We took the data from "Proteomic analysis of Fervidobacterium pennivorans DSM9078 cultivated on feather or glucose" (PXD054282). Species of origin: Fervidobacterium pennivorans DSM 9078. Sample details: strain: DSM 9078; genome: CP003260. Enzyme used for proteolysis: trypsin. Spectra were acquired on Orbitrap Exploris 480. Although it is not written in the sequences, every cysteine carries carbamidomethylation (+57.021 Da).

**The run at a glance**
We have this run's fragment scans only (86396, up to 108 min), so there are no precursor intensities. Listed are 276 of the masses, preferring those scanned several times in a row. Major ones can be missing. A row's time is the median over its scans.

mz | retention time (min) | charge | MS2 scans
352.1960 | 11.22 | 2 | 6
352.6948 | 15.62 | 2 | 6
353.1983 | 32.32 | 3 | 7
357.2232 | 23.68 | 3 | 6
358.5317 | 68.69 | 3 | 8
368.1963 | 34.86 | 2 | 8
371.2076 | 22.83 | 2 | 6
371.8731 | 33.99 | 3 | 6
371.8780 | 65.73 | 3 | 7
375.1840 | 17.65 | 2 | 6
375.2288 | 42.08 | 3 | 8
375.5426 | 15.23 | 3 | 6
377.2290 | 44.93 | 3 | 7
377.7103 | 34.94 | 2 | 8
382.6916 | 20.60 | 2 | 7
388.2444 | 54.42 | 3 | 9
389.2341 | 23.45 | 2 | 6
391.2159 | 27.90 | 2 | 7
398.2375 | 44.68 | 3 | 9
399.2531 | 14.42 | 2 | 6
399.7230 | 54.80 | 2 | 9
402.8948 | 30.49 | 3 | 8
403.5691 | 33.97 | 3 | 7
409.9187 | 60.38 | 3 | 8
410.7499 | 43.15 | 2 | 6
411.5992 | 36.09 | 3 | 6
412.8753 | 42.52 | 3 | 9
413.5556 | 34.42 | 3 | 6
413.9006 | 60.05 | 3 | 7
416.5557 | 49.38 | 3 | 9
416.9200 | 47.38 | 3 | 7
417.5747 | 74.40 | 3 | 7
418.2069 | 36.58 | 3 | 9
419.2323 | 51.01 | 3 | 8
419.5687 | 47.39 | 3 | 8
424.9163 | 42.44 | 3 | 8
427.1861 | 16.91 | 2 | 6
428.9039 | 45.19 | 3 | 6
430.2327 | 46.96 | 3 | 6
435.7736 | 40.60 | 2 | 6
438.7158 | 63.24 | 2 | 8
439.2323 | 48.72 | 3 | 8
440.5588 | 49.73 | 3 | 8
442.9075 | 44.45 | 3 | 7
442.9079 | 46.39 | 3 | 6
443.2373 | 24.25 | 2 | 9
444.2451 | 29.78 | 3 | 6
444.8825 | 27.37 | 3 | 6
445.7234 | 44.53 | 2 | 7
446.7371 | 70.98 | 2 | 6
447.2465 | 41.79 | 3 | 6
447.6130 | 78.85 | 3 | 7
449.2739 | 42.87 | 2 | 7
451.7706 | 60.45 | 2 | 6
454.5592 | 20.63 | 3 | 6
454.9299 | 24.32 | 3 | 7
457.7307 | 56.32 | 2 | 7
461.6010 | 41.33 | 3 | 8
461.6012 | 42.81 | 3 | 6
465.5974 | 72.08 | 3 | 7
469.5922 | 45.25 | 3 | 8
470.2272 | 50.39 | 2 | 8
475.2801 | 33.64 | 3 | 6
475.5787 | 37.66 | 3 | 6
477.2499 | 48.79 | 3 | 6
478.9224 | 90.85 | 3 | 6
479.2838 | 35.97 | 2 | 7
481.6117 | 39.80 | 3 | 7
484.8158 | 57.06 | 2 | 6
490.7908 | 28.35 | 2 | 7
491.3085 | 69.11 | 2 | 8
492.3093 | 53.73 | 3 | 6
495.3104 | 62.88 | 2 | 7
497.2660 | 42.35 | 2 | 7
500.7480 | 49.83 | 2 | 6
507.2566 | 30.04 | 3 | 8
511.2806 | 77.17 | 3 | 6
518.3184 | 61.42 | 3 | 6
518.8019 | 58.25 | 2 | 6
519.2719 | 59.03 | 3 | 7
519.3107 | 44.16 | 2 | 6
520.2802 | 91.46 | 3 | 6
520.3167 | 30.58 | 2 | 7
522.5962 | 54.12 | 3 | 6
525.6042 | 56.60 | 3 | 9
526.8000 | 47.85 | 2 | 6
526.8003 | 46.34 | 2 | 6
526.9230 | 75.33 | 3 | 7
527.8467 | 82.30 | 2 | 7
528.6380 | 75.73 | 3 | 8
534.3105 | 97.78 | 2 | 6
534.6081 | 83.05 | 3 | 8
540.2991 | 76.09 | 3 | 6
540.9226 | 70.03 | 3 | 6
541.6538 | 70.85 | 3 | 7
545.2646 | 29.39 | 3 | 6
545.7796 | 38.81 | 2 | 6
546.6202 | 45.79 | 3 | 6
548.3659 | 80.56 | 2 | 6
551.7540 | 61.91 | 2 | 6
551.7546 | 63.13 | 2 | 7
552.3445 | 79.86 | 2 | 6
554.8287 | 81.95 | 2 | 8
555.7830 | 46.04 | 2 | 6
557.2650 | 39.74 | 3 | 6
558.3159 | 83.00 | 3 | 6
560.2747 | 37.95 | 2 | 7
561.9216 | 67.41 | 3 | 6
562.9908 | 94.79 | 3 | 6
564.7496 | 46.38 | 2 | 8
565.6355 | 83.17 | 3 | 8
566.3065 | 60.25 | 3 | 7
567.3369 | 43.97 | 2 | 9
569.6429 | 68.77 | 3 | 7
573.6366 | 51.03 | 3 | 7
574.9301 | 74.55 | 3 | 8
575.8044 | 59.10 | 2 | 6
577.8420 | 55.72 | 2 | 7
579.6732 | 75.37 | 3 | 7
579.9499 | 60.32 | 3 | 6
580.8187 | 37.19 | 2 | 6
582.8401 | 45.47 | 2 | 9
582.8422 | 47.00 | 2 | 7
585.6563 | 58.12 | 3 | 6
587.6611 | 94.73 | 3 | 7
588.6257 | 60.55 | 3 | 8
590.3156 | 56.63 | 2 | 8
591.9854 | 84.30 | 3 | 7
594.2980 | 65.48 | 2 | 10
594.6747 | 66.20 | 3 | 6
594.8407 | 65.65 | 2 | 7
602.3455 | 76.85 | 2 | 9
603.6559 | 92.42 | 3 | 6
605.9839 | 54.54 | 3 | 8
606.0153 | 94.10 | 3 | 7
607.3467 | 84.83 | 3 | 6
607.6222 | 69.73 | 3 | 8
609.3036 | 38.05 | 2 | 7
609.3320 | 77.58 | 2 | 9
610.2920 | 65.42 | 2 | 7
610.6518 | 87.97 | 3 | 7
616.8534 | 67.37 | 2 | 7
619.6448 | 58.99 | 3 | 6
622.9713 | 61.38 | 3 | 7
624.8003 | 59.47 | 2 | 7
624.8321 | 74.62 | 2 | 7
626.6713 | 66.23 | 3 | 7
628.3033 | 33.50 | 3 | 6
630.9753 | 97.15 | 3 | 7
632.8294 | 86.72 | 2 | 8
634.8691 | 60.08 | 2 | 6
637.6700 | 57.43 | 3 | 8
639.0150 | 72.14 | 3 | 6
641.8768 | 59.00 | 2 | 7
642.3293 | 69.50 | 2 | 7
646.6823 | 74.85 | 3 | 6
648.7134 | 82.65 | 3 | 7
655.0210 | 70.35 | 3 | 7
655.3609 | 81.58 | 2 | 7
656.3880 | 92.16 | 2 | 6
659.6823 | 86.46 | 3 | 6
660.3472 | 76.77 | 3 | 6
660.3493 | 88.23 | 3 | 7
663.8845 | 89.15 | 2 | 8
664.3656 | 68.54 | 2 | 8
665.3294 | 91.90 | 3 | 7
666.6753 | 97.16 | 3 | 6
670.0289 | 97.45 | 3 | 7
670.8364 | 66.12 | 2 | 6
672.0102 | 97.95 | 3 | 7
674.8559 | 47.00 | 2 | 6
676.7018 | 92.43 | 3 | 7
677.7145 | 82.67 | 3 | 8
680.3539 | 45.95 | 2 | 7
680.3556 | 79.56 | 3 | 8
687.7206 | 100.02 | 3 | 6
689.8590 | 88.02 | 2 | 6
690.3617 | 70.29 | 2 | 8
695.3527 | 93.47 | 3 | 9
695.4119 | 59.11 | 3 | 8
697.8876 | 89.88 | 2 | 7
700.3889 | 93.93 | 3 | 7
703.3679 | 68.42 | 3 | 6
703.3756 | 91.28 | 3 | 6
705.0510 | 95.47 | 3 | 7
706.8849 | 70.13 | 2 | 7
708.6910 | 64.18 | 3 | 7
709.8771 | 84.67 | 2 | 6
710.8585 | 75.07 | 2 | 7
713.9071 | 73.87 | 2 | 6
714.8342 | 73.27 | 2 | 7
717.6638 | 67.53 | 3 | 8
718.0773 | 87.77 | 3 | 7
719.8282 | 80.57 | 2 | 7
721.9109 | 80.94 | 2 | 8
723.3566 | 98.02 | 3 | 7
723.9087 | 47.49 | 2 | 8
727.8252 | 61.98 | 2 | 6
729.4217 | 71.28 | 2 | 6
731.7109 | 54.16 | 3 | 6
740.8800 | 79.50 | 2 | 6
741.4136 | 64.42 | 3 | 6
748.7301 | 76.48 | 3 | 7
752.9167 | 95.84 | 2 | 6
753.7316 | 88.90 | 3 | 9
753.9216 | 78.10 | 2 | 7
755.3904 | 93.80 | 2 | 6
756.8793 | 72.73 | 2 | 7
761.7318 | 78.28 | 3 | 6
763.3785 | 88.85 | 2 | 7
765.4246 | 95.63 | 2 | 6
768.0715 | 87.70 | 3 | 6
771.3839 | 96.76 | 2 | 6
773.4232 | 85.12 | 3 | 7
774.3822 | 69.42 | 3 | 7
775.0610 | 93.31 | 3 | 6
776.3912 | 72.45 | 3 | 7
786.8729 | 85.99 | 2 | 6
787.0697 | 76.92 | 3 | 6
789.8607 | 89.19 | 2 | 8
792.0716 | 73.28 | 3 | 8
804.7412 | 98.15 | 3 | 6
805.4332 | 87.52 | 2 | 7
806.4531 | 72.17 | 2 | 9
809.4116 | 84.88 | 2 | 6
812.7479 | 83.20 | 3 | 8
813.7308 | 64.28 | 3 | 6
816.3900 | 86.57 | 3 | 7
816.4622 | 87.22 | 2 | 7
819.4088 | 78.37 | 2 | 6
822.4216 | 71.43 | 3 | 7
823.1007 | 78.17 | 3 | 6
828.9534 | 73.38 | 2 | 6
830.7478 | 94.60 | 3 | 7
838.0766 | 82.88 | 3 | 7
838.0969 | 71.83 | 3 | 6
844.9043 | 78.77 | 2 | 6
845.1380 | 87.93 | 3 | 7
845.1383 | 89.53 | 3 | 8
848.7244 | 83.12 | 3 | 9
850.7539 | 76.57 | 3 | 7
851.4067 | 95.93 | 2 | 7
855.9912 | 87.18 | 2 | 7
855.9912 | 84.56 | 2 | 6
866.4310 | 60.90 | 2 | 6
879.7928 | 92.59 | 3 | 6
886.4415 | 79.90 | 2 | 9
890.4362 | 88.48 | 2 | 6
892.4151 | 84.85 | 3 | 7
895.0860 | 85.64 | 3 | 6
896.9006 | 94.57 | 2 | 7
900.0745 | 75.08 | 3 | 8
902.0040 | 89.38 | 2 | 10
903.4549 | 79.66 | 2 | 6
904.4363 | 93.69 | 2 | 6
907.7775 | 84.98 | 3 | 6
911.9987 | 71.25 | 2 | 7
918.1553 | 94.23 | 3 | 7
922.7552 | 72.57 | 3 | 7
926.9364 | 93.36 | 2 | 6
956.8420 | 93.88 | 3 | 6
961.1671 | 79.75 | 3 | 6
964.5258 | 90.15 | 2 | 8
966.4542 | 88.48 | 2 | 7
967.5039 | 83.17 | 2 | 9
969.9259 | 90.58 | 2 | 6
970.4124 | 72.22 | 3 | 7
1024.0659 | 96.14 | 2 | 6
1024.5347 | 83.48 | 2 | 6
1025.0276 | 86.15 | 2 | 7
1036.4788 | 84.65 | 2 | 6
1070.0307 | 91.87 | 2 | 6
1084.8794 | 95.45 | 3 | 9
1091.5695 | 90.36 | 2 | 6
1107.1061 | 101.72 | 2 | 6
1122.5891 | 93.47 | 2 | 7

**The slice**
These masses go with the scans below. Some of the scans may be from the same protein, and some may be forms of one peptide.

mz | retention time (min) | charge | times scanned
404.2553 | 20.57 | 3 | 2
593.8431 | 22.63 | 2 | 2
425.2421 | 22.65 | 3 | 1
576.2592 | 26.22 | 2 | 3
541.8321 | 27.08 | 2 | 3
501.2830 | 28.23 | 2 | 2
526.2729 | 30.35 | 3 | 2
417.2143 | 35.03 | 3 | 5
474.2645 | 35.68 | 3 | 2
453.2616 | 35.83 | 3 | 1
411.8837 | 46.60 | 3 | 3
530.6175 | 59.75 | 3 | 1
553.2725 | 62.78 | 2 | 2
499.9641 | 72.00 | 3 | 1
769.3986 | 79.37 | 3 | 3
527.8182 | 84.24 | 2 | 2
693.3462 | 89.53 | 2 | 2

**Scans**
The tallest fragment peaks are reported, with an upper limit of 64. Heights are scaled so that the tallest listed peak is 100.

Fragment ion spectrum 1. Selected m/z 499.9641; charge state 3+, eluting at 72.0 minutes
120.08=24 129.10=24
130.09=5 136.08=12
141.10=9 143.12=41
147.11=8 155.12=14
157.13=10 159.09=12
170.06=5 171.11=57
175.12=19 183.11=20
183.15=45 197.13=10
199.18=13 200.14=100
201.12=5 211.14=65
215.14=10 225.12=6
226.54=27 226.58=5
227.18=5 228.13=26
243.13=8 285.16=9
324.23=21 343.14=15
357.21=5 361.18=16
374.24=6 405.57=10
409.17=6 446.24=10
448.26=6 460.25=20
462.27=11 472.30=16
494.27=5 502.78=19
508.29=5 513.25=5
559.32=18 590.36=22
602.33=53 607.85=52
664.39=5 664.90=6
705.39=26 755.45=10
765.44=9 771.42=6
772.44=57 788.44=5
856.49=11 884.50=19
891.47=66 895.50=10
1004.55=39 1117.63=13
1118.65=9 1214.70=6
Interpreted peaks: 175.12 -> y1 +R; 462.27 -> y4 +STV; 590.36 -> y5 +K; 705.39 -> y6 +D; 891.47 -> y7 +W; 446.24 -> y7(2+); 1004.55 -> y8 +I; 502.78 -> y8(2+); 1117.63 -> y9 +L; 559.32 -> y9(2+); 1214.70 -> y10 +P; 607.85 -> y10(2+); 405.57 -> y10(3+); 664.39 -> y11(2+) +L; 171.11 -> b2 +VA; 494.27 -> y8-NH3(2+); 143.12 -> a2; 324.23 -> internal LPL; 159.09 -> Imm-W; 664.90 -> y11(2+)+i
Ranked matches:
#1 VALPLIWDKSTVR (0.99)

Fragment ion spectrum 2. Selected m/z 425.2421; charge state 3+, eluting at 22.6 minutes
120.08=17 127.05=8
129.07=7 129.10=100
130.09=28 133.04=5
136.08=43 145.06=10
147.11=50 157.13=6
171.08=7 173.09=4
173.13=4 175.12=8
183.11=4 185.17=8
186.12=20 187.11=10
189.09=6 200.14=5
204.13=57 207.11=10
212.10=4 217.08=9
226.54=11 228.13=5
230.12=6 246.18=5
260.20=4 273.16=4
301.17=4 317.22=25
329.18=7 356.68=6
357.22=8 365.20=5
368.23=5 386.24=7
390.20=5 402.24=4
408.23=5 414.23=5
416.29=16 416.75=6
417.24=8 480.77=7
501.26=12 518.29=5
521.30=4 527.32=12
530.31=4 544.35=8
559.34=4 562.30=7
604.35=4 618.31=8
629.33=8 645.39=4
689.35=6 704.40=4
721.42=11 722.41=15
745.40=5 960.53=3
Interpreted peaks: 147.11 -> y1 +K; 204.13 -> y2 +G; 317.22 -> y3 +I; 416.29 -> y4 +V; 544.35 -> y5 +Q; 645.39 -> y6 +T; 145.06 -> b2 +SG; 273.16 -> b3 +K; 386.24 -> b4 +L; 501.26 -> b5 +D; 629.33 -> b6 +Q; 129.10 -> y1-H2O; 130.09 -> y1-NH3; 186.12 -> y2-H2O; 187.11 -> y2-NH3; 527.32 -> y5-NH3; 127.05 -> b2-H2O; 368.23 -> b4-H2O; 356.68 -> b7-H2O(2+); 329.18 -> internal TQV; 414.23 -> internal GKLD
Ranked matches:
#1 SGKLDQTQVIGK (0.99)

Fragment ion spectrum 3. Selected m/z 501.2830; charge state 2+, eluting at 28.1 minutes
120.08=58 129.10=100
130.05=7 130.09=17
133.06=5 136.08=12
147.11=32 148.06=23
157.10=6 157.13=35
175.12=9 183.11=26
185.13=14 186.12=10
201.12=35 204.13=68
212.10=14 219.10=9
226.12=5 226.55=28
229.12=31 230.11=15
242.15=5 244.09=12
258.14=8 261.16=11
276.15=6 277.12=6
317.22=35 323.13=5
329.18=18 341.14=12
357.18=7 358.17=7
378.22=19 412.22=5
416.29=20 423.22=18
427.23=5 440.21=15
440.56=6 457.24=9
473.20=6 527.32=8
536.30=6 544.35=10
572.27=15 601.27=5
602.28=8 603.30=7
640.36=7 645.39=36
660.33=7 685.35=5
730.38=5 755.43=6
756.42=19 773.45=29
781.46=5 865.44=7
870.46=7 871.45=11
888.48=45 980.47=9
Against scan 2, this peptide measures about 272.15 Da lighter. Recurring here: scan 2's y1, y2, y3, y4, y5 and y6. Shifted by that mass: that scan's b5 to 229.12 (b2 here), b6 to 357.18 (b3 here).
Interpreted peaks: 147.11 -> y1 +K; 204.13 -> y2 +G; 317.22 -> y3 +I; 416.29 -> y4 +V; 544.35 -> y5 +Q; 645.39 -> y6 +T; 773.45 -> y7 +Q; 888.48 -> y8 +D; 229.12 -> b2 +LD; 357.18 -> b3 +Q; 685.35 -> b6 +TQV; 129.10 -> y1-H2O; 130.09 -> y1-NH3; 186.12 -> y2-H2O; 527.32 -> y5-NH3; 755.43 -> y7-H2O; 756.42 -> y7-NH3; 378.22 -> y7-H2O(2+); 870.46 -> y8-H2O; 871.45 -> y8-NH3; 440.21 -> b4-H2O; 201.12 -> a2; 329.18 -> a3; 212.10 -> internal QT-H2O; 230.11 -> internal QT; 244.09 -> internal DQ; 358.17 -> internal QTQ; 457.24 -> internal QTQV; 473.20 -> internal DQTQ
Ranked matches:
#1 LDQTQVIGK (0.99)

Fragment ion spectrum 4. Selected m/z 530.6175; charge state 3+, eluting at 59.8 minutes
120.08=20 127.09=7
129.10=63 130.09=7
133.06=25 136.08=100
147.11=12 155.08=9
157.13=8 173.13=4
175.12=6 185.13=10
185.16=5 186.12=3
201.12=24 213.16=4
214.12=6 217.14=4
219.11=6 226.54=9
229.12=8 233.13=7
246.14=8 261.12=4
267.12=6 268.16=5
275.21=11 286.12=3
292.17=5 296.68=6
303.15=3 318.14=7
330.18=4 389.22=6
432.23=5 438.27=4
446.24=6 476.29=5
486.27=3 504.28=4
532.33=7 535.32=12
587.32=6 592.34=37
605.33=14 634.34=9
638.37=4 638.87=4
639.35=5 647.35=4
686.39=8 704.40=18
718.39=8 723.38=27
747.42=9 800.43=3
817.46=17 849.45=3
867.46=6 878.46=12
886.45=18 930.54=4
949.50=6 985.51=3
Interpreted peaks: 147.11 -> y1 +K; 275.21 -> y2 +K; 438.27 -> y3 +Y; 535.32 -> y4 +P; 268.16 -> y4(2+); 592.34 -> y5 +G; 296.68 -> y5(2+); 723.38 -> y6 +M; 886.45 -> y7 +Y; 985.51 -> y8 +V; 229.12 -> b2 +DL; 504.28 -> b4 +KF; 605.33 -> b5 +T; 704.40 -> b6 +V; 867.46 -> b7 +Y; 129.10 -> y1-H2O; 130.09 -> y1-NH3; 486.27 -> b4-H2O; 587.32 -> b5-H2O; 686.39 -> b6-H2O; 849.45 -> b7-H2O; 201.12 -> a2; 476.29 -> a4; 127.09 -> internal GP-CO; 155.08 -> internal GP; 233.13 -> internal PY-CO; 261.12 -> internal PY; 286.12 -> internal MGP; 292.17 -> internal YK; 318.14 -> internal GPY; 389.22 -> internal PYK; 446.24 -> internal GPYK; 120.08 -> Imm-F; 136.08 -> Imm-Y
Ranked matches:
#1 DLKFTVYMGPYKK (0.99)

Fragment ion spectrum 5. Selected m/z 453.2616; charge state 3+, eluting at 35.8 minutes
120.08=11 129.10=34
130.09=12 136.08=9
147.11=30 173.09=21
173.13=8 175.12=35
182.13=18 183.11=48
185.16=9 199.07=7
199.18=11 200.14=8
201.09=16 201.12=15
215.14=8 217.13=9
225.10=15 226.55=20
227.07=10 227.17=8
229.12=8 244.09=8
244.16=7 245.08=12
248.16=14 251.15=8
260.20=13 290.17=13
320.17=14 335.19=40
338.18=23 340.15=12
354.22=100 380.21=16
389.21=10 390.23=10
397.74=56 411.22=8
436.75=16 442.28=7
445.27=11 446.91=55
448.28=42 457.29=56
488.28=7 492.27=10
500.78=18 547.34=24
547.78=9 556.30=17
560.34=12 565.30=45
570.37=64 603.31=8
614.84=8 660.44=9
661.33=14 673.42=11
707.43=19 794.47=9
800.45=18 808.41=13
Relative to scan 3, the neutral mass is about 356.21 Da heavier. The peaks in common include that scan's b2 and y1. Shifted by that mass: that scan's y2 to 560.34 (y5 here), y3 to 673.42 (y6 here).
Interpreted peaks: 147.11 -> y1 +K; 260.20 -> y2 +L; 560.34 -> y5 +GKD; 673.42 -> y6 +I; 229.12 -> b2 +LD; 129.10 -> y1-H2O; 130.09 -> y1-NH3; 340.15 -> b3-NH3; 201.12 -> a2
Ranked matches:
#1 LDQTQVIGKDLK (0.90)

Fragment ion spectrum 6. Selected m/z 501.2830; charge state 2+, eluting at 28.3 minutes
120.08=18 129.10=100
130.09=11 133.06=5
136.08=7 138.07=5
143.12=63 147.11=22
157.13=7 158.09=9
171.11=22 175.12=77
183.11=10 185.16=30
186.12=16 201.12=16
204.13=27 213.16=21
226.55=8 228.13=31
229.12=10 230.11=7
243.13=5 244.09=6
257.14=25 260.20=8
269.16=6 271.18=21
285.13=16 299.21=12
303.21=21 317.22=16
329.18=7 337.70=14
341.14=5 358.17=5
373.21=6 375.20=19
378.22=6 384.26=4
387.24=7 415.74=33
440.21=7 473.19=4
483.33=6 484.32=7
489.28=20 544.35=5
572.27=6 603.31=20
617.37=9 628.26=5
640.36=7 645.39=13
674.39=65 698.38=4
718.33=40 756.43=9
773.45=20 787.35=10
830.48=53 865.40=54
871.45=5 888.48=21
The same precursor as scan 3 and at about the same time. Recurring here: scan 3's b2, y1, y2, y3, y5, y6, y7 and y8.
Interpreted peaks: 147.11 -> y1 +K; 204.13 -> y2 +G; 317.22 -> y3 +I; 544.35 -> y5 +QV; 645.39 -> y6 +T; 773.45 -> y7 +Q; 888.48 -> y8 +D; 229.12 -> b2 +LD; 129.10 -> y1-H2O; 130.09 -> y1-NH3; 186.12 -> y2-H2O; 299.21 -> y3-H2O; 756.43 -> y7-NH3; 378.22 -> y7-H2O(2+); 871.45 -> y8-NH3; 440.21 -> b4-H2O; 201.12 -> a2; 329.18 -> a3
Ranked matches:
#1 LDQTQVIGK (0.99)

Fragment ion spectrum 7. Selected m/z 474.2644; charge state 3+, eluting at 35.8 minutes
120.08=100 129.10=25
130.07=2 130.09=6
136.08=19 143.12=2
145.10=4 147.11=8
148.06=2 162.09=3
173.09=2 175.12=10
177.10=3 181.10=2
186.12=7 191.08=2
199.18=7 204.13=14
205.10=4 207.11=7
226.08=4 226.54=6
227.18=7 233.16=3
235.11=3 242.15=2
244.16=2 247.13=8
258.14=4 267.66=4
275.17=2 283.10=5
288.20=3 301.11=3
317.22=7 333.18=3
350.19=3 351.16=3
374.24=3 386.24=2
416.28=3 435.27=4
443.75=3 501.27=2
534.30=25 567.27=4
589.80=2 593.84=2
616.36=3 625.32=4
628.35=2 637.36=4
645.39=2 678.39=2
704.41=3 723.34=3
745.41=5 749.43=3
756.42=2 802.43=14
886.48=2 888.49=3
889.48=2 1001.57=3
Compared with scan 2, this peptide measures about 147.07 Da heavier. The peaks in common include that scan's y1, y2, y3, y4 and y6.
Interpreted peaks: 147.11 -> y1 +K; 204.13 -> y2 +G; 317.22 -> y3 +I; 416.28 -> y4 +V; 645.39 -> y6 +TQ; 888.49 -> y8 +DQ; 1001.57 -> y9 +L; 593.84 -> y11(2+) +GK; 637.36 -> y12(2+) +S; 235.11 -> b2 +FS; 129.10 -> y1-H2O; 130.09 -> y1-NH3; 186.12 -> y2-H2O; 756.42 -> y7-NH3; 628.35 -> y12-H2O(2+); 207.11 -> a2; 386.24 -> internal SGKL; 120.08 -> Imm-F
Ranked matches:
#1 FSGKLDQTQVIGK (0.99)

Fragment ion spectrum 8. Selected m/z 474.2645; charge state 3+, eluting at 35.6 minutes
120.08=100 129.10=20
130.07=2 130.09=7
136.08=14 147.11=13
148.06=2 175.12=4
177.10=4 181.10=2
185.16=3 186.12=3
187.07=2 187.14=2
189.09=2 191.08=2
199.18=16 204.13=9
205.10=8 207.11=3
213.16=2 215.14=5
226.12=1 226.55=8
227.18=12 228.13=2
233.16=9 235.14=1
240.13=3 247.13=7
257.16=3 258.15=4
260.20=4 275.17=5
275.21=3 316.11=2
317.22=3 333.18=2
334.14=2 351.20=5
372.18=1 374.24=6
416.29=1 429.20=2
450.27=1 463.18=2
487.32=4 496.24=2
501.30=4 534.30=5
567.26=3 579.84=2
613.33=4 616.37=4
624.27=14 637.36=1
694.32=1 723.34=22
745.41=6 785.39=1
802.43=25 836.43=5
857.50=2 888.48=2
The same precursor as scan 7 and at about the same time. Recurring here: scan 7's y1, y2, y3, y4, y8 and y12(2+).
Interpreted peaks: 147.11 -> y1 +K; 204.13 -> y2 +G; 317.22 -> y3 +I; 416.29 -> y4 +V; 888.48 -> y8; 637.36 -> y12(2+); 129.10 -> y1-H2O; 130.09 -> y1-NH3; 186.12 -> y2-H2O; 207.11 -> a2; 120.08 -> Imm-F
Ranked matches:
#1 FSGKLDQTQVIGK (0.99)
Likely also present: FGEEIVQK (2+, m/z 475.25): 205.10 -> b2; 275.17 -> y2; 334.14 -> b3; 374.24 -> y3; 463.18 -> b4; 487.32 -> y4; 616.37 -> y5; 745.41 -> y6; 802.43 -> y7

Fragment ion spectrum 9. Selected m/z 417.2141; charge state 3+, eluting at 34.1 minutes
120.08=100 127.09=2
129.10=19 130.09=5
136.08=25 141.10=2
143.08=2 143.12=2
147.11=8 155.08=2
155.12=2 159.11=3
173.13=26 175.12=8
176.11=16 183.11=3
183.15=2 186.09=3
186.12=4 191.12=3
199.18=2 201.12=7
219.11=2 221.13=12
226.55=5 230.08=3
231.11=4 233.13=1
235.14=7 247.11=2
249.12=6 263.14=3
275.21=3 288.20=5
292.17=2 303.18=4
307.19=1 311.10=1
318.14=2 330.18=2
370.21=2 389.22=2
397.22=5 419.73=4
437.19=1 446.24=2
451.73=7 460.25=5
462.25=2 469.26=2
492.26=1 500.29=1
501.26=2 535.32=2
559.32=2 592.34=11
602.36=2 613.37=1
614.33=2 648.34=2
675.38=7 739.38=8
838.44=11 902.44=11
Relative to scan 4, the neutral mass is about 340.21 Da lighter. The peaks in common include scan 4's y1, y2, y4 and y5.
Interpreted peaks: 147.11 -> y1 +K; 275.21 -> y2 +K; 535.32 -> y4 +PY; 592.34 -> y5 +G; 739.38 -> y6 +M(ox); 902.44 -> y7 +Y; 451.73 -> y7(2+); 501.26 -> y8(2+) +V; 249.12 -> b2 +FT; 129.10 -> y1-H2O; 130.09 -> y1-NH3; 675.38 -> y6-CH4SO; 838.44 -> y7-CH4SO; 419.73 -> y7-CH4SO(2+); 469.26 -> y8-CH4SO(2+); 231.11 -> b2-H2O; 330.18 -> b3-H2O; 221.13 -> a2; 127.09 -> internal GP-CO; 155.08 -> internal GP; 173.13 -> internal TV-CO; 183.11 -> internal TV-H2O; 201.12 -> internal TV; 235.14 -> internal VY-CO; 263.14 -> internal VY; 292.17 -> internal YK; 311.10 -> internal YM(ox); 318.14 -> internal GPY; 389.22 -> internal PYK; 446.24 -> internal GPYK; 120.08 -> Imm-F; 136.08 -> Imm-Y
Ranked matches:
#1 FTVYM(ox)GPYKK (0.99)

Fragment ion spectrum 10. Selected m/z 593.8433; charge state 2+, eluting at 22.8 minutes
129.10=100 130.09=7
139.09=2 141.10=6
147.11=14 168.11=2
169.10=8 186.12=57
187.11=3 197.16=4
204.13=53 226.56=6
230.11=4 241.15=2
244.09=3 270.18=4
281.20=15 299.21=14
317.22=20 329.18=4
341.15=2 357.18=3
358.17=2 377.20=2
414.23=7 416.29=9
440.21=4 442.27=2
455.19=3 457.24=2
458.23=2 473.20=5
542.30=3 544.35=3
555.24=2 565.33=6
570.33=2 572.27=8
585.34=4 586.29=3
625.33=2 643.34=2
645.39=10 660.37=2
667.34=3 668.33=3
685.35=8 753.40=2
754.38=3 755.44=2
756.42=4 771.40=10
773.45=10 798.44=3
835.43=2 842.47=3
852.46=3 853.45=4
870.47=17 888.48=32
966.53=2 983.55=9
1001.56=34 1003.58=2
Compared with scan 2, this peptide measures about 87.03 Da lighter. Shared peaks include that scan's y1, y2, y3, y4 and y6. Moved by the same mass: that scan's b3 to 186.12 (b2 here), b4 to 299.21 (b3 here), b5 to 414.23 (b4 here), b6 to 542.30 (b5 here).
Interpreted peaks: 147.11 -> y1 +K; 204.13 -> y2 +G; 317.22 -> y3 +I; 416.29 -> y4 +V; 645.39 -> y6 +TQ; 773.45 -> y7 +Q; 888.48 -> y8 +D; 1001.56 -> y9 +L; 565.33 -> y10(2+) +K; 186.12 -> b2 +GK; 299.21 -> b3 +L; 414.23 -> b4 +D; 542.30 -> b5 +Q; 643.34 -> b6 +T; 771.40 -> b7 +Q; 870.47 -> b8 +V; 983.55 -> b9 +I; 129.10 -> y1-H2O; 130.09 -> y1-NH3; 187.11 -> y2-NH3; 755.44 -> y7-H2O; 756.42 -> y7-NH3; 168.11 -> b2-H2O; 169.10 -> b2-NH3; 281.20 -> b3-H2O; 625.33 -> b6-H2O; 753.40 -> b7-H2O; 754.38 -> b7-NH3; 377.20 -> b7-H2O(2+); 852.46 -> b8-H2O; 853.45 -> b8-NH3; 966.53 -> b9-NH3; 842.47 -> a8; 585.34 -> p-NH3(2+); 230.11 -> internal QT; 244.09 -> internal DQ; 270.18 -> internal VIG; 329.18 -> internal TQV; 357.18 -> internal LDQ; 358.17 -> internal QTQ; 442.27 -> internal TQVI; 457.24 -> internal QTQV; 473.20 -> internal DQTQ
Ranked matches:
#1 GKLDQTQVIGK (0.99)

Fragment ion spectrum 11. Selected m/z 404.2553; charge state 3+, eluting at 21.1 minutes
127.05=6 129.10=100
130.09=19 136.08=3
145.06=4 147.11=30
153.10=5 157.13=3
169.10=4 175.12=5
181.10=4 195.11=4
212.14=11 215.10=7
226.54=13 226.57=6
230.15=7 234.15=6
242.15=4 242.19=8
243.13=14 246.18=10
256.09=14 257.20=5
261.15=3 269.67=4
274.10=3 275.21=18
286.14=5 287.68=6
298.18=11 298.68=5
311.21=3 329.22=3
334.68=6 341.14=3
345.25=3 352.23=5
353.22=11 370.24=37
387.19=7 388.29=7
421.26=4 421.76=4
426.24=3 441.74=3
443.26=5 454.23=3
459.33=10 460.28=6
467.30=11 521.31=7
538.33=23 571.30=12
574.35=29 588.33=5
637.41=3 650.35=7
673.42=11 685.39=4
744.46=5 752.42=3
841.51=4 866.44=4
Interpreted peaks: 147.11 -> y1 +K; 275.21 -> y2 +K; 388.29 -> y3 +I; 459.33 -> y4 +A; 574.35 -> y5 +D; 287.68 -> y5(2+); 673.42 -> y6 +V; 744.46 -> y7 +A; 841.51 -> y8 +P; 421.26 -> y8(2+); 242.19 -> b2 +KL; 370.24 -> b3 +Q; 467.30 -> b4 +P; 234.15 -> b4(2+); 538.33 -> b5 +A; 269.67 -> b5(2+); 637.41 -> b6 +V; 129.10 -> y1-H2O; 130.09 -> y1-NH3; 257.20 -> y2-H2O; 352.23 -> b3-H2O; 353.22 -> b3-NH3; 521.31 -> b5-NH3; 169.10 -> internal PA; 215.10 -> internal VD; 242.15 -> internal LQ; 286.14 -> internal AVD; 454.23 -> internal PAVDA
Ranked matches:
#1 KLQPAVDAIKK (0.99)

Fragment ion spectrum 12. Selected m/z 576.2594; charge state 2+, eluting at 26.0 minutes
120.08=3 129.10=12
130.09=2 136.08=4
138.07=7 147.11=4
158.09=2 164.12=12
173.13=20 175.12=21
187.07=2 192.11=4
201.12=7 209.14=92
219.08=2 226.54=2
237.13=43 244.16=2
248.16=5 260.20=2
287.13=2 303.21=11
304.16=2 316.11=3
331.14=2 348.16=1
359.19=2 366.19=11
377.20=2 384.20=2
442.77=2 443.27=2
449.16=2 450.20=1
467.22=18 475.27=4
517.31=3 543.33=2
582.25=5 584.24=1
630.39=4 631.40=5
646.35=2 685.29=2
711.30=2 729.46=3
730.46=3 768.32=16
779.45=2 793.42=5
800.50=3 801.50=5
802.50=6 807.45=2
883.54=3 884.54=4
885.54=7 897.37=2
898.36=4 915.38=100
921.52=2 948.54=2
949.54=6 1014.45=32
Interpreted peaks: 175.12 -> y1 +R; 304.16 -> y2 +E; 467.22 -> y3 +Y; 582.25 -> y4 +D; 711.30 -> y5 +E; 768.32 -> y6 +G; 915.38 -> y7 +F; 1014.45 -> y8 +V; 237.13 -> b2 +HV; 384.20 -> b3 +F; 685.29 -> b6 +GED; 158.09 -> y1-NH3; 287.13 -> y2-NH3; 450.20 -> y3-NH3; 897.37 -> y7-H2O; 898.36 -> y7-NH3; 366.19 -> b3-H2O; 209.14 -> a2; 187.07 -> internal GE; 449.16 -> internal FGED; 120.08 -> Imm-F; 136.08 -> Imm-Y
Ranked matches:
#1 HVFGEDYER (0.99)
Likely also present: LRHAETVKFETQLR (3+, m/z 576.66): 517.31 -> y4; 646.35 -> y5; 793.42 -> y6; 807.45 -> b7; 921.52 -> y7

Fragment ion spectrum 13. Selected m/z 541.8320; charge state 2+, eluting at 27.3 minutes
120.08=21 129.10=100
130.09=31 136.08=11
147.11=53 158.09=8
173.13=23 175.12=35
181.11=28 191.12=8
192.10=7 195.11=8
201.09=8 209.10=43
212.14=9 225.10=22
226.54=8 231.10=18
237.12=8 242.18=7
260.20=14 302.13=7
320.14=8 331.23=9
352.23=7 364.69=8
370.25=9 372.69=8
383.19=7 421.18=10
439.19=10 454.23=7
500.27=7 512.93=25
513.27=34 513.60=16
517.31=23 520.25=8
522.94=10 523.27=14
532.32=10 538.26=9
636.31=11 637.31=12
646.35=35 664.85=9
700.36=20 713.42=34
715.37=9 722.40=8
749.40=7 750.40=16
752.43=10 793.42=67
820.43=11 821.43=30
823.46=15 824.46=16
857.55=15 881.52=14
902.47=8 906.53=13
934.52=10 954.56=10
Compared with scan 11, the neutral mass is about 128.09 Da lighter. Recurring here: that scan's b3 and y1. Moved by the same mass: scan 11's y3 to 260.20 (y2 here), y4 to 331.23 (y3 here), y8 to 713.42 (y7 here).
Interpreted peaks: 147.11 -> y1 +K; 260.20 -> y2 +I; 331.23 -> y3 +A; 713.42 -> y7; 954.56 -> y9 +LQ; 370.25 -> b3 +KLQ; 752.43 -> b7; 823.46 -> b8 +A; 129.10 -> y1-H2O; 130.09 -> y1-NH3; 824.46 -> y8-NH3; 352.23 -> b3-H2O
Ranked matches:
#1 KLQPAVDAIK (0.99)

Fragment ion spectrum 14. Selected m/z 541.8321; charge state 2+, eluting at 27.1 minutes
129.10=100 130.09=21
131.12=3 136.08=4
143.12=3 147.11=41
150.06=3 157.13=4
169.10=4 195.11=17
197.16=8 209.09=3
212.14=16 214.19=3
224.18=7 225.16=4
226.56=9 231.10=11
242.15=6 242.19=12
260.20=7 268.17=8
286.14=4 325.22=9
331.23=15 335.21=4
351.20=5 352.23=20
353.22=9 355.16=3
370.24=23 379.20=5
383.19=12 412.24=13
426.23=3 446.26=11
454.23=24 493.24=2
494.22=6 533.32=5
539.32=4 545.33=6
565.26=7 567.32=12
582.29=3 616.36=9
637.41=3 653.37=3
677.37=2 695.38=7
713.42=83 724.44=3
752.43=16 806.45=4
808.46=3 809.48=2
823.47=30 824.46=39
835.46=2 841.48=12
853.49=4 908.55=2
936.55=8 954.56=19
The same precursor as scan 13 and at about the same time. The peaks in common include that scan's b3, b7, b8, y1, y2, y3, y7 and y9.
Interpreted peaks: 147.11 -> y1 +K; 260.20 -> y2 +I; 331.23 -> y3 +A; 446.26 -> y4 +D; 545.33 -> y5 +V; 616.36 -> y6 +A; 713.42 -> y7 +P; 841.48 -> y8 +Q; 954.56 -> y9 +L; 242.19 -> b2 +KL; 370.24 -> b3 +Q; 637.41 -> b6 +PAV; 752.43 -> b7 +D; 823.47 -> b8 +A; 412.24 -> b8(2+); 936.55 -> b9 +I; 129.10 -> y1-H2O; 130.09 -> y1-NH3; 824.46 -> y8-NH3; 224.18 -> b2-H2O; 225.16 -> b2-NH3; 352.23 -> b3-H2O; 353.22 -> b3-NH3; 806.45 -> b8-NH3; 214.19 -> a2; 724.44 -> a7; 908.55 -> a9; 533.32 -> p-NH3(2+); 169.10 -> internal PA; 242.15 -> internal LQ; 268.17 -> internal PAV; 286.14 -> internal AVD; 383.19 -> internal PAVD; 454.23 -> internal PAVDA; 567.32 -> internal PAVDAI
Ranked matches:
#1 KLQPAVDAIK (0.99)

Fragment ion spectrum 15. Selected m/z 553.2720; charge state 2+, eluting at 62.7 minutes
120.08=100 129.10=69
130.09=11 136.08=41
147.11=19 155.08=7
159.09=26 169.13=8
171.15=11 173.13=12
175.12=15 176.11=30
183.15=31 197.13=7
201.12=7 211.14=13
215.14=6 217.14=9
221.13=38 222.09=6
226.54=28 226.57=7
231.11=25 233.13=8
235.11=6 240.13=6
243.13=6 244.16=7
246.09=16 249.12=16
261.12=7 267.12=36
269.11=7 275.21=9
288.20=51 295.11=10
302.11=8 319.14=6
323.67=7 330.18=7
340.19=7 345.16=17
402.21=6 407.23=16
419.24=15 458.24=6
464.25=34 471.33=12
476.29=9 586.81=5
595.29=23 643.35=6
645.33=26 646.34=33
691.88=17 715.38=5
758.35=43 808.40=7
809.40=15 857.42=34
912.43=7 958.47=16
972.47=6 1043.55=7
Compared with scan 9, this peptide measures about 144.09 Da lighter. Recurring here: that scan's b2 and y1. Shifted by that mass: scan 9's y6 to 595.29 (y5 here), y7 to 758.35 (y6 here).
Interpreted peaks: 147.11 -> y1 +K; 407.23 -> y3 +PY; 464.25 -> y4 +G; 595.29 -> y5 +M; 758.35 -> y6 +Y; 857.42 -> y7 +V; 958.47 -> y8 +T; 249.12 -> b2 +FT; 129.10 -> y1-H2O; 130.09 -> y1-NH3; 231.11 -> b2-H2O; 330.18 -> b3-H2O; 221.13 -> a2; 120.08 -> Imm-F; 136.08 -> Imm-Y
Ranked matches:
#1 FTVYMGPYK (0.99)

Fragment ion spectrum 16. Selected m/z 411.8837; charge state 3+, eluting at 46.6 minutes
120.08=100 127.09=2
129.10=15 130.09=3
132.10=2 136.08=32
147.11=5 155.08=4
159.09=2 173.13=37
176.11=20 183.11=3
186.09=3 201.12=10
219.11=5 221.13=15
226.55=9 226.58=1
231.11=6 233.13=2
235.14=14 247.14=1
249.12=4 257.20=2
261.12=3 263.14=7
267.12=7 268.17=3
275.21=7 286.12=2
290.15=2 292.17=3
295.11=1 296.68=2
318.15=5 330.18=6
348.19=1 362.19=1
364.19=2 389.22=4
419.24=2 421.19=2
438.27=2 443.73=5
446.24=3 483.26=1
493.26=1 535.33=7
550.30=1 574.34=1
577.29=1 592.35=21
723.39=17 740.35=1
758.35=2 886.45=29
Against scan 9, the neutral mass is about 15.99 Da lighter. The peaks in common include scan 9's b2, y1, y2, y4 and y5. Moved by the same mass, divided by the ion's charge: scan 9's y6 to 723.39, y7 to 886.45, y7(2+) to 443.73, y8(2+) to 493.26.
Interpreted peaks: 147.11 -> y1 +K; 275.21 -> y2 +K; 438.27 -> y3 +Y; 535.33 -> y4 +P; 268.17 -> y4(2+); 592.35 -> y5 +G; 296.68 -> y5(2+); 723.39 -> y6 +M; 362.19 -> y6(2+); 886.45 -> y7 +Y; 443.73 -> y7(2+); 493.26 -> y8(2+) +V; 249.12 -> b2 +FT; 348.19 -> b3 +V; 129.10 -> y1-H2O; 130.09 -> y1-NH3; 257.20 -> y2-H2O; 231.11 -> b2-H2O; 330.18 -> b3-H2O; 221.13 -> a2; 127.09 -> internal GP-CO; 155.08 -> internal GP; 173.13 -> internal TV-CO; 183.11 -> internal TV-H2O; 201.12 -> internal TV; 233.13 -> internal PY-CO; 235.14 -> internal VY-CO; 261.12 -> internal PY; 263.14 -> internal VY; 286.12 -> internal MGP; 292.17 -> internal YK; 318.15 -> internal GPY; 364.19 -> internal TVY; 389.22 -> internal PYK; 446.24 -> internal GPYK; 120.08 -> Imm-F; 136.08 -> Imm-Y
Ranked matches:
#1 FTVYMGPYKK (0.99)

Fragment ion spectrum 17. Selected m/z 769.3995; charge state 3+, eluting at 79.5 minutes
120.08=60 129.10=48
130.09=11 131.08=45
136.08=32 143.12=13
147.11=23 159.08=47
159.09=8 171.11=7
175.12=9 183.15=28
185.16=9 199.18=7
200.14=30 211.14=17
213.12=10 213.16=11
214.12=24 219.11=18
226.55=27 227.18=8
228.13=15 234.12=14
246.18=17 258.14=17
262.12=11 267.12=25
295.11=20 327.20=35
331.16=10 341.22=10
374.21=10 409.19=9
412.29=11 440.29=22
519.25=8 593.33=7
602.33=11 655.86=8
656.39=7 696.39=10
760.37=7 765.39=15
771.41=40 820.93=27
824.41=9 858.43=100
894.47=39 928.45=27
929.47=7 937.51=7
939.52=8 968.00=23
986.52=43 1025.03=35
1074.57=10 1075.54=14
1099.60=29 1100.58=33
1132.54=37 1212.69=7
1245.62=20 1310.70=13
Interpreted peaks: 147.11 -> y1 +K; 246.18 -> y2 +V; 696.39 -> y6; 939.52 -> y8 +KD; 771.41 -> y13(2+); 820.93 -> y14(2+) +V; 894.47 -> y15(2+) +F; 968.00 -> y16(2+) +F; 1025.03 -> y17(2+) +N; 1074.57 -> y18(2+) +V; 159.08 -> b2 +SA; 258.14 -> b3 +V; 519.25 -> b5 +NF; 765.39 -> b7 +FV; 129.10 -> y1-H2O; 130.09 -> y1-NH3; 131.08 -> a2; 409.19 -> internal NFF; 120.08 -> Imm-F; 136.08 -> Imm-Y
Ranked matches:
#1 SAVNFFVSFRPDKDYSSIVK (0.99)

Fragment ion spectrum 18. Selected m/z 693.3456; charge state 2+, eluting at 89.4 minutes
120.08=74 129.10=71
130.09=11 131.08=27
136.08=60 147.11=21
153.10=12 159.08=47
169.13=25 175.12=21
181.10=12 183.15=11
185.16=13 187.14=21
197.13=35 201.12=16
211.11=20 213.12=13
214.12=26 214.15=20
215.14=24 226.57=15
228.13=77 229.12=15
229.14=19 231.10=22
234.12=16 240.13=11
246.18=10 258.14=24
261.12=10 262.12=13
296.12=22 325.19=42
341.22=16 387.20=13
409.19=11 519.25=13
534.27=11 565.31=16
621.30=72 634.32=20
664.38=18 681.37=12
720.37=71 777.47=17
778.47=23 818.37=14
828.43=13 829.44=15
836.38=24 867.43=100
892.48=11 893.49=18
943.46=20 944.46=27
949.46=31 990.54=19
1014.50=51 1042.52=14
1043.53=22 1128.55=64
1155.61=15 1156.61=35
Against scan 17, the neutral mass is about 920.50 Da lighter. The peaks in common include scan 17's b2, b3 and b5.
Interpreted peaks: 231.10 -> y2 +PD; 387.20 -> y3 +R; 534.27 -> y4 +F; 621.30 -> y5 +S; 720.37 -> y6 +V; 867.43 -> y7 +F; 1014.50 -> y8 +F; 1128.55 -> y9 +N; 159.08 -> b2 +SA; 258.14 -> b3 +V; 519.25 -> b5 +NF; 240.13 -> b3-H2O; 131.08 -> a2; 409.19 -> internal NFF; 120.08 -> Imm-F
Ranked matches:
#1 SAVNFFVSFRPD (0.99)

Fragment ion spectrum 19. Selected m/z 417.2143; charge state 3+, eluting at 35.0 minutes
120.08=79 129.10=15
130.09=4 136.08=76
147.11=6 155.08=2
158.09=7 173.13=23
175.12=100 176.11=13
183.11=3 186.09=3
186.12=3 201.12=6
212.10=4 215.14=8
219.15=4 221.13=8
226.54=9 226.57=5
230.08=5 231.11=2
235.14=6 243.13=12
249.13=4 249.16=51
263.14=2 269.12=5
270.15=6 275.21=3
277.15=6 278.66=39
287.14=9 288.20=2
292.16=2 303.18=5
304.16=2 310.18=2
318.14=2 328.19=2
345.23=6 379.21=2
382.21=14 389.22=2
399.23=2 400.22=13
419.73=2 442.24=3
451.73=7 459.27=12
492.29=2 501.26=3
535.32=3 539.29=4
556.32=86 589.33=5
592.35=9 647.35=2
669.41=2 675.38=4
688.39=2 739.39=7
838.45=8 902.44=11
Same precursor as scan 9. Recurring here: scan 9's y1, y2, y4, y5, y6, y7, y7(2+) and y8(2+).
Interpreted peaks: 147.11 -> y1 +K; 275.21 -> y2 +K; 535.32 -> y4 +PY; 592.35 -> y5 +G; 739.39 -> y6 +M(ox); 902.44 -> y7 +Y; 451.73 -> y7(2+); 501.26 -> y8(2+) +V; 249.13 -> b2 +FT; 129.10 -> y1-H2O; 130.09 -> y1-NH3; 675.38 -> y6-CH4SO; 838.45 -> y7-CH4SO; 419.73 -> y7-CH4SO(2+); 231.11 -> b2-H2O; 221.13 -> a2; 318.14 -> internal GPY; 389.22 -> internal PYK; 120.08 -> Imm-F; 136.08 -> Imm-Y
Ranked matches:
#1 FTVYM(ox)GPYKK (0.99)
Likely also present: YLPNGLR (2+, m/z 416.74): 175.12 -> y1; 277.15 -> b2; 288.20 -> y2; 345.23 -> y3; 459.27 -> y4; 556.32 -> y5; 669.41 -> y6

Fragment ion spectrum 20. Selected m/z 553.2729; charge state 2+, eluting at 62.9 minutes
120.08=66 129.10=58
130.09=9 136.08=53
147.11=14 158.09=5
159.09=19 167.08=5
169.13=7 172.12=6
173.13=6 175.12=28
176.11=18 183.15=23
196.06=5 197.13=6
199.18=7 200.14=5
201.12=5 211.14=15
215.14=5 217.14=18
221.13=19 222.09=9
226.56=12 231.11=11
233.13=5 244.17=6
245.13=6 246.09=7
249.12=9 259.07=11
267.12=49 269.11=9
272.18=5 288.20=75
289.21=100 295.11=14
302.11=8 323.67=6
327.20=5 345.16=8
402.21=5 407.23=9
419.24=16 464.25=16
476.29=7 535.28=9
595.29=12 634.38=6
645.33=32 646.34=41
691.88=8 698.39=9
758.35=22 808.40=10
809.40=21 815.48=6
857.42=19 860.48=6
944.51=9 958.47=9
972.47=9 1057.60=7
The same precursor as scan 15 and at about the same time. Shared peaks include scan 15's b2, y1, y3, y4, y5, y6, y7 and y8.
Interpreted peaks: 147.11 -> y1 +K; 407.23 -> y3 +PY; 464.25 -> y4 +G; 595.29 -> y5 +M; 758.35 -> y6 +Y; 857.42 -> y7 +V; 958.47 -> y8 +T; 249.12 -> b2 +FT; 129.10 -> y1-H2O; 130.09 -> y1-NH3; 231.11 -> b2-H2O; 221.13 -> a2; 120.08 -> Imm-F; 136.08 -> Imm-Y
Ranked matches:
#1 FTVYMGPYK (0.99)

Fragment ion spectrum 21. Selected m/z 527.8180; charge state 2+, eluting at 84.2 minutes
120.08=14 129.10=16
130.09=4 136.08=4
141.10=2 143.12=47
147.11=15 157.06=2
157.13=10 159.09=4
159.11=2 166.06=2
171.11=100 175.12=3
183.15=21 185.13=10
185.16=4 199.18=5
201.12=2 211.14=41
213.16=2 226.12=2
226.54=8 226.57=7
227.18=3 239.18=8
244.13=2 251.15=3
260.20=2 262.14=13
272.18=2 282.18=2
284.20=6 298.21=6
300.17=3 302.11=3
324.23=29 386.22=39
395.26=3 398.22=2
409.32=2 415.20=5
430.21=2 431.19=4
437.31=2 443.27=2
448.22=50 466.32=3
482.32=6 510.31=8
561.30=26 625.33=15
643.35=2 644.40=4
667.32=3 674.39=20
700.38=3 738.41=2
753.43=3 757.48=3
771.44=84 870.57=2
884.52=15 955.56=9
Against scan 1, the neutral mass is about 443.25 Da lighter. The peaks in common include scan 1's b2. Shifted by that mass: that scan's y5 to 147.11 (y1 here), y6 to 262.14 (y2 here), y7 to 448.22 (y3 here), y8 to 561.30 (y4 here), y9 to 674.39 (y5 here).
Interpreted peaks: 147.11 -> y1 +K; 262.14 -> y2 +D; 448.22 -> y3 +W; 561.30 -> y4 +I; 674.39 -> y5 +L; 771.44 -> y6 +P; 386.22 -> y6(2+); 884.52 -> y7 +L; 955.56 -> y8 +A; 171.11 -> b2 +VA; 284.20 -> b3 +L; 129.10 -> y1-H2O; 130.09 -> y1-NH3; 244.13 -> y2-H2O; 430.21 -> y3-H2O; 431.19 -> y3-NH3; 753.43 -> y6-H2O; 143.12 -> a2; 157.13 -> internal AL-CO; 183.15 -> internal LP-CO; 185.13 -> internal AL; 199.18 -> internal LI-CO; 211.14 -> internal LP; 227.18 -> internal LI; 272.18 -> internal IW-CO; 282.18 -> internal ALP; 300.17 -> internal IW; 302.11 -> internal WD; 324.23 -> internal LPL; 395.26 -> internal ALPL; 415.20 -> internal IWD; 437.31 -> internal LPLI; 510.31 -> internal PLIW; 625.33 -> internal PLIWD; 159.09 -> Imm-W
Ranked matches:
#1 VALPLIWDK (0.99)

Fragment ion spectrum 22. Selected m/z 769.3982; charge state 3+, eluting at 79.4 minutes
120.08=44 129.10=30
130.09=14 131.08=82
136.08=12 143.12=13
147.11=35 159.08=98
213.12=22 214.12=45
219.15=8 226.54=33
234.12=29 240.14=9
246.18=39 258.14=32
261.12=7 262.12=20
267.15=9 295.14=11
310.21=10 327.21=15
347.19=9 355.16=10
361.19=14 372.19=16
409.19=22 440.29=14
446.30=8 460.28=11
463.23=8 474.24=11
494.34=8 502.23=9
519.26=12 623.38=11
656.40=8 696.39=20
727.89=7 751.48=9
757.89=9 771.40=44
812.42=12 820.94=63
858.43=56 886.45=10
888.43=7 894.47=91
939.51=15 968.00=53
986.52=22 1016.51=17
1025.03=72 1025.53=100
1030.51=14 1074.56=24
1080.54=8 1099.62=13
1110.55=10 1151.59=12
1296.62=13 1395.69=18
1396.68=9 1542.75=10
The same precursor as scan 17 and at about the same time. The peaks in common include scan 17's y6, y8, y13(2+), y14(2+), y15(2+), y16(2+), y17(2+) and y18(2+).
Interpreted peaks: 147.11 -> y1 +K; 246.18 -> y2 +V; 446.30 -> y4 +SI; 696.39 -> y6 +YS; 939.51 -> y8 +KD; 1151.59 -> y10 +PD; 727.89 -> y12(2+) +FR; 771.40 -> y13(2+) +S; 820.94 -> y14(2+) +V; 894.47 -> y15(2+) +F; 968.00 -> y16(2+) +F; 1025.03 -> y17(2+) +N; 1074.56 -> y18(2+) +V; 159.08 -> b2 +SA; 258.14 -> b3 +V; 372.19 -> b4 +N; 519.26 -> b5 +F; 1080.54 -> b19(2+); 129.10 -> y1-H2O; 130.09 -> y1-NH3; 812.42 -> y14-NH3(2+); 1016.51 -> y17-NH3(2+); 240.14 -> b3-H2O; 355.16 -> b4-NH3; 502.23 -> b5-NH3; 131.08 -> a2; 214.12 -> internal VN; 234.12 -> internal NF-CO; 262.12 -> internal NF; 267.15 -> internal FF-CO; 295.14 -> internal FF; 361.19 -> internal VNF; 409.19 -> internal NFF; 120.08 -> Imm-F; 136.08 -> Imm-Y; 1025.53 -> y17(2+)+i
Ranked matches:
#1 SAVNFFVSFRPDKDYSSIVK (0.99)

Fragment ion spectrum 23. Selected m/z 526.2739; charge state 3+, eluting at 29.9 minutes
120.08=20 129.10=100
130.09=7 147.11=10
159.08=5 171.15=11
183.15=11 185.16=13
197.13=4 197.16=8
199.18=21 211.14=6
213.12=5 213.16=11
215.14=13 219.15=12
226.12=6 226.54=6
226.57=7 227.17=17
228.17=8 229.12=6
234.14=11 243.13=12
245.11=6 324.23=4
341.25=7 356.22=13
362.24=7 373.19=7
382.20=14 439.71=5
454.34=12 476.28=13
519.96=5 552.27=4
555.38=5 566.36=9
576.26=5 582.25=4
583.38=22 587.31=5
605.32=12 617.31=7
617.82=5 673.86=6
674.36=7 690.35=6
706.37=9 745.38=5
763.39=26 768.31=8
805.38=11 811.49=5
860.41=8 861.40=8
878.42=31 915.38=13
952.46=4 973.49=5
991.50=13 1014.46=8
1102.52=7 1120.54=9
Relative to scan 12, this peptide measures about 425.30 Da heavier. Recurring here: scan 12's y4, y6, y7 and y8.
Interpreted peaks: 582.25 -> y4; 768.31 -> y6 +GE; 915.38 -> y7 +F; 1014.46 -> y8 +V; 576.26 -> y9(2+) +H; 171.15 -> a2; 120.08 -> Imm-F
Ranked matches:
#1 VVVKHVFGEDYER (0.90)

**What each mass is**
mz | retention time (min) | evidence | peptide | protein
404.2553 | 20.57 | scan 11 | KLQPAVDAIKK | yidC
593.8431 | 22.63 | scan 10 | GKLDQTQVIGK | yidC
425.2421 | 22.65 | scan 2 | SGKLDQTQVIGK | yidC
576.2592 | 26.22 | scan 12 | HVFGEDYER | yidC
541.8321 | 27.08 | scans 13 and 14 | KLQPAVDAIK | yidC
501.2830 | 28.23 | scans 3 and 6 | LDQTQVIGK | yidC
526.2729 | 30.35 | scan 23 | VVVKHVFGEDYER | yidC
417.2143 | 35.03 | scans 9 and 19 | FTVYM(ox)GPYKK | yidC
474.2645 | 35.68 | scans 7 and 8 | FSGKLDQTQVIGK | yidC
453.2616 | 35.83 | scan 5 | LDQTQVIGKDLK | yidC
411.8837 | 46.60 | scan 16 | FTVYMGPYKK | yidC
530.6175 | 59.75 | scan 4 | DLKFTVYMGPYKK | yidC
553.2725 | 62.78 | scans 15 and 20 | FTVYMGPYK | yidC
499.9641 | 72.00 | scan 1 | VALPLIWDKSTVR | yidC
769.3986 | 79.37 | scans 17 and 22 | SAVNFFVSFRPDKDYSSIVK | yidC
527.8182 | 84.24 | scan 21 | VALPLIWDK | yidC
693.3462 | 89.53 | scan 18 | SAVNFFVSFRPD | yidC

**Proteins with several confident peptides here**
- Scans 1, 2, 3, 4, 5, 6, 7, 8, 9, 10, 11, 12, 13, 14, 15, 16, 17, 18, 19, 20, 21, 22 and 23: 16 peptides of Membrane protein insertase YidC (yidC, H9UCU1). These scans cover residues 143-214 and 281-291 of its 448 residues.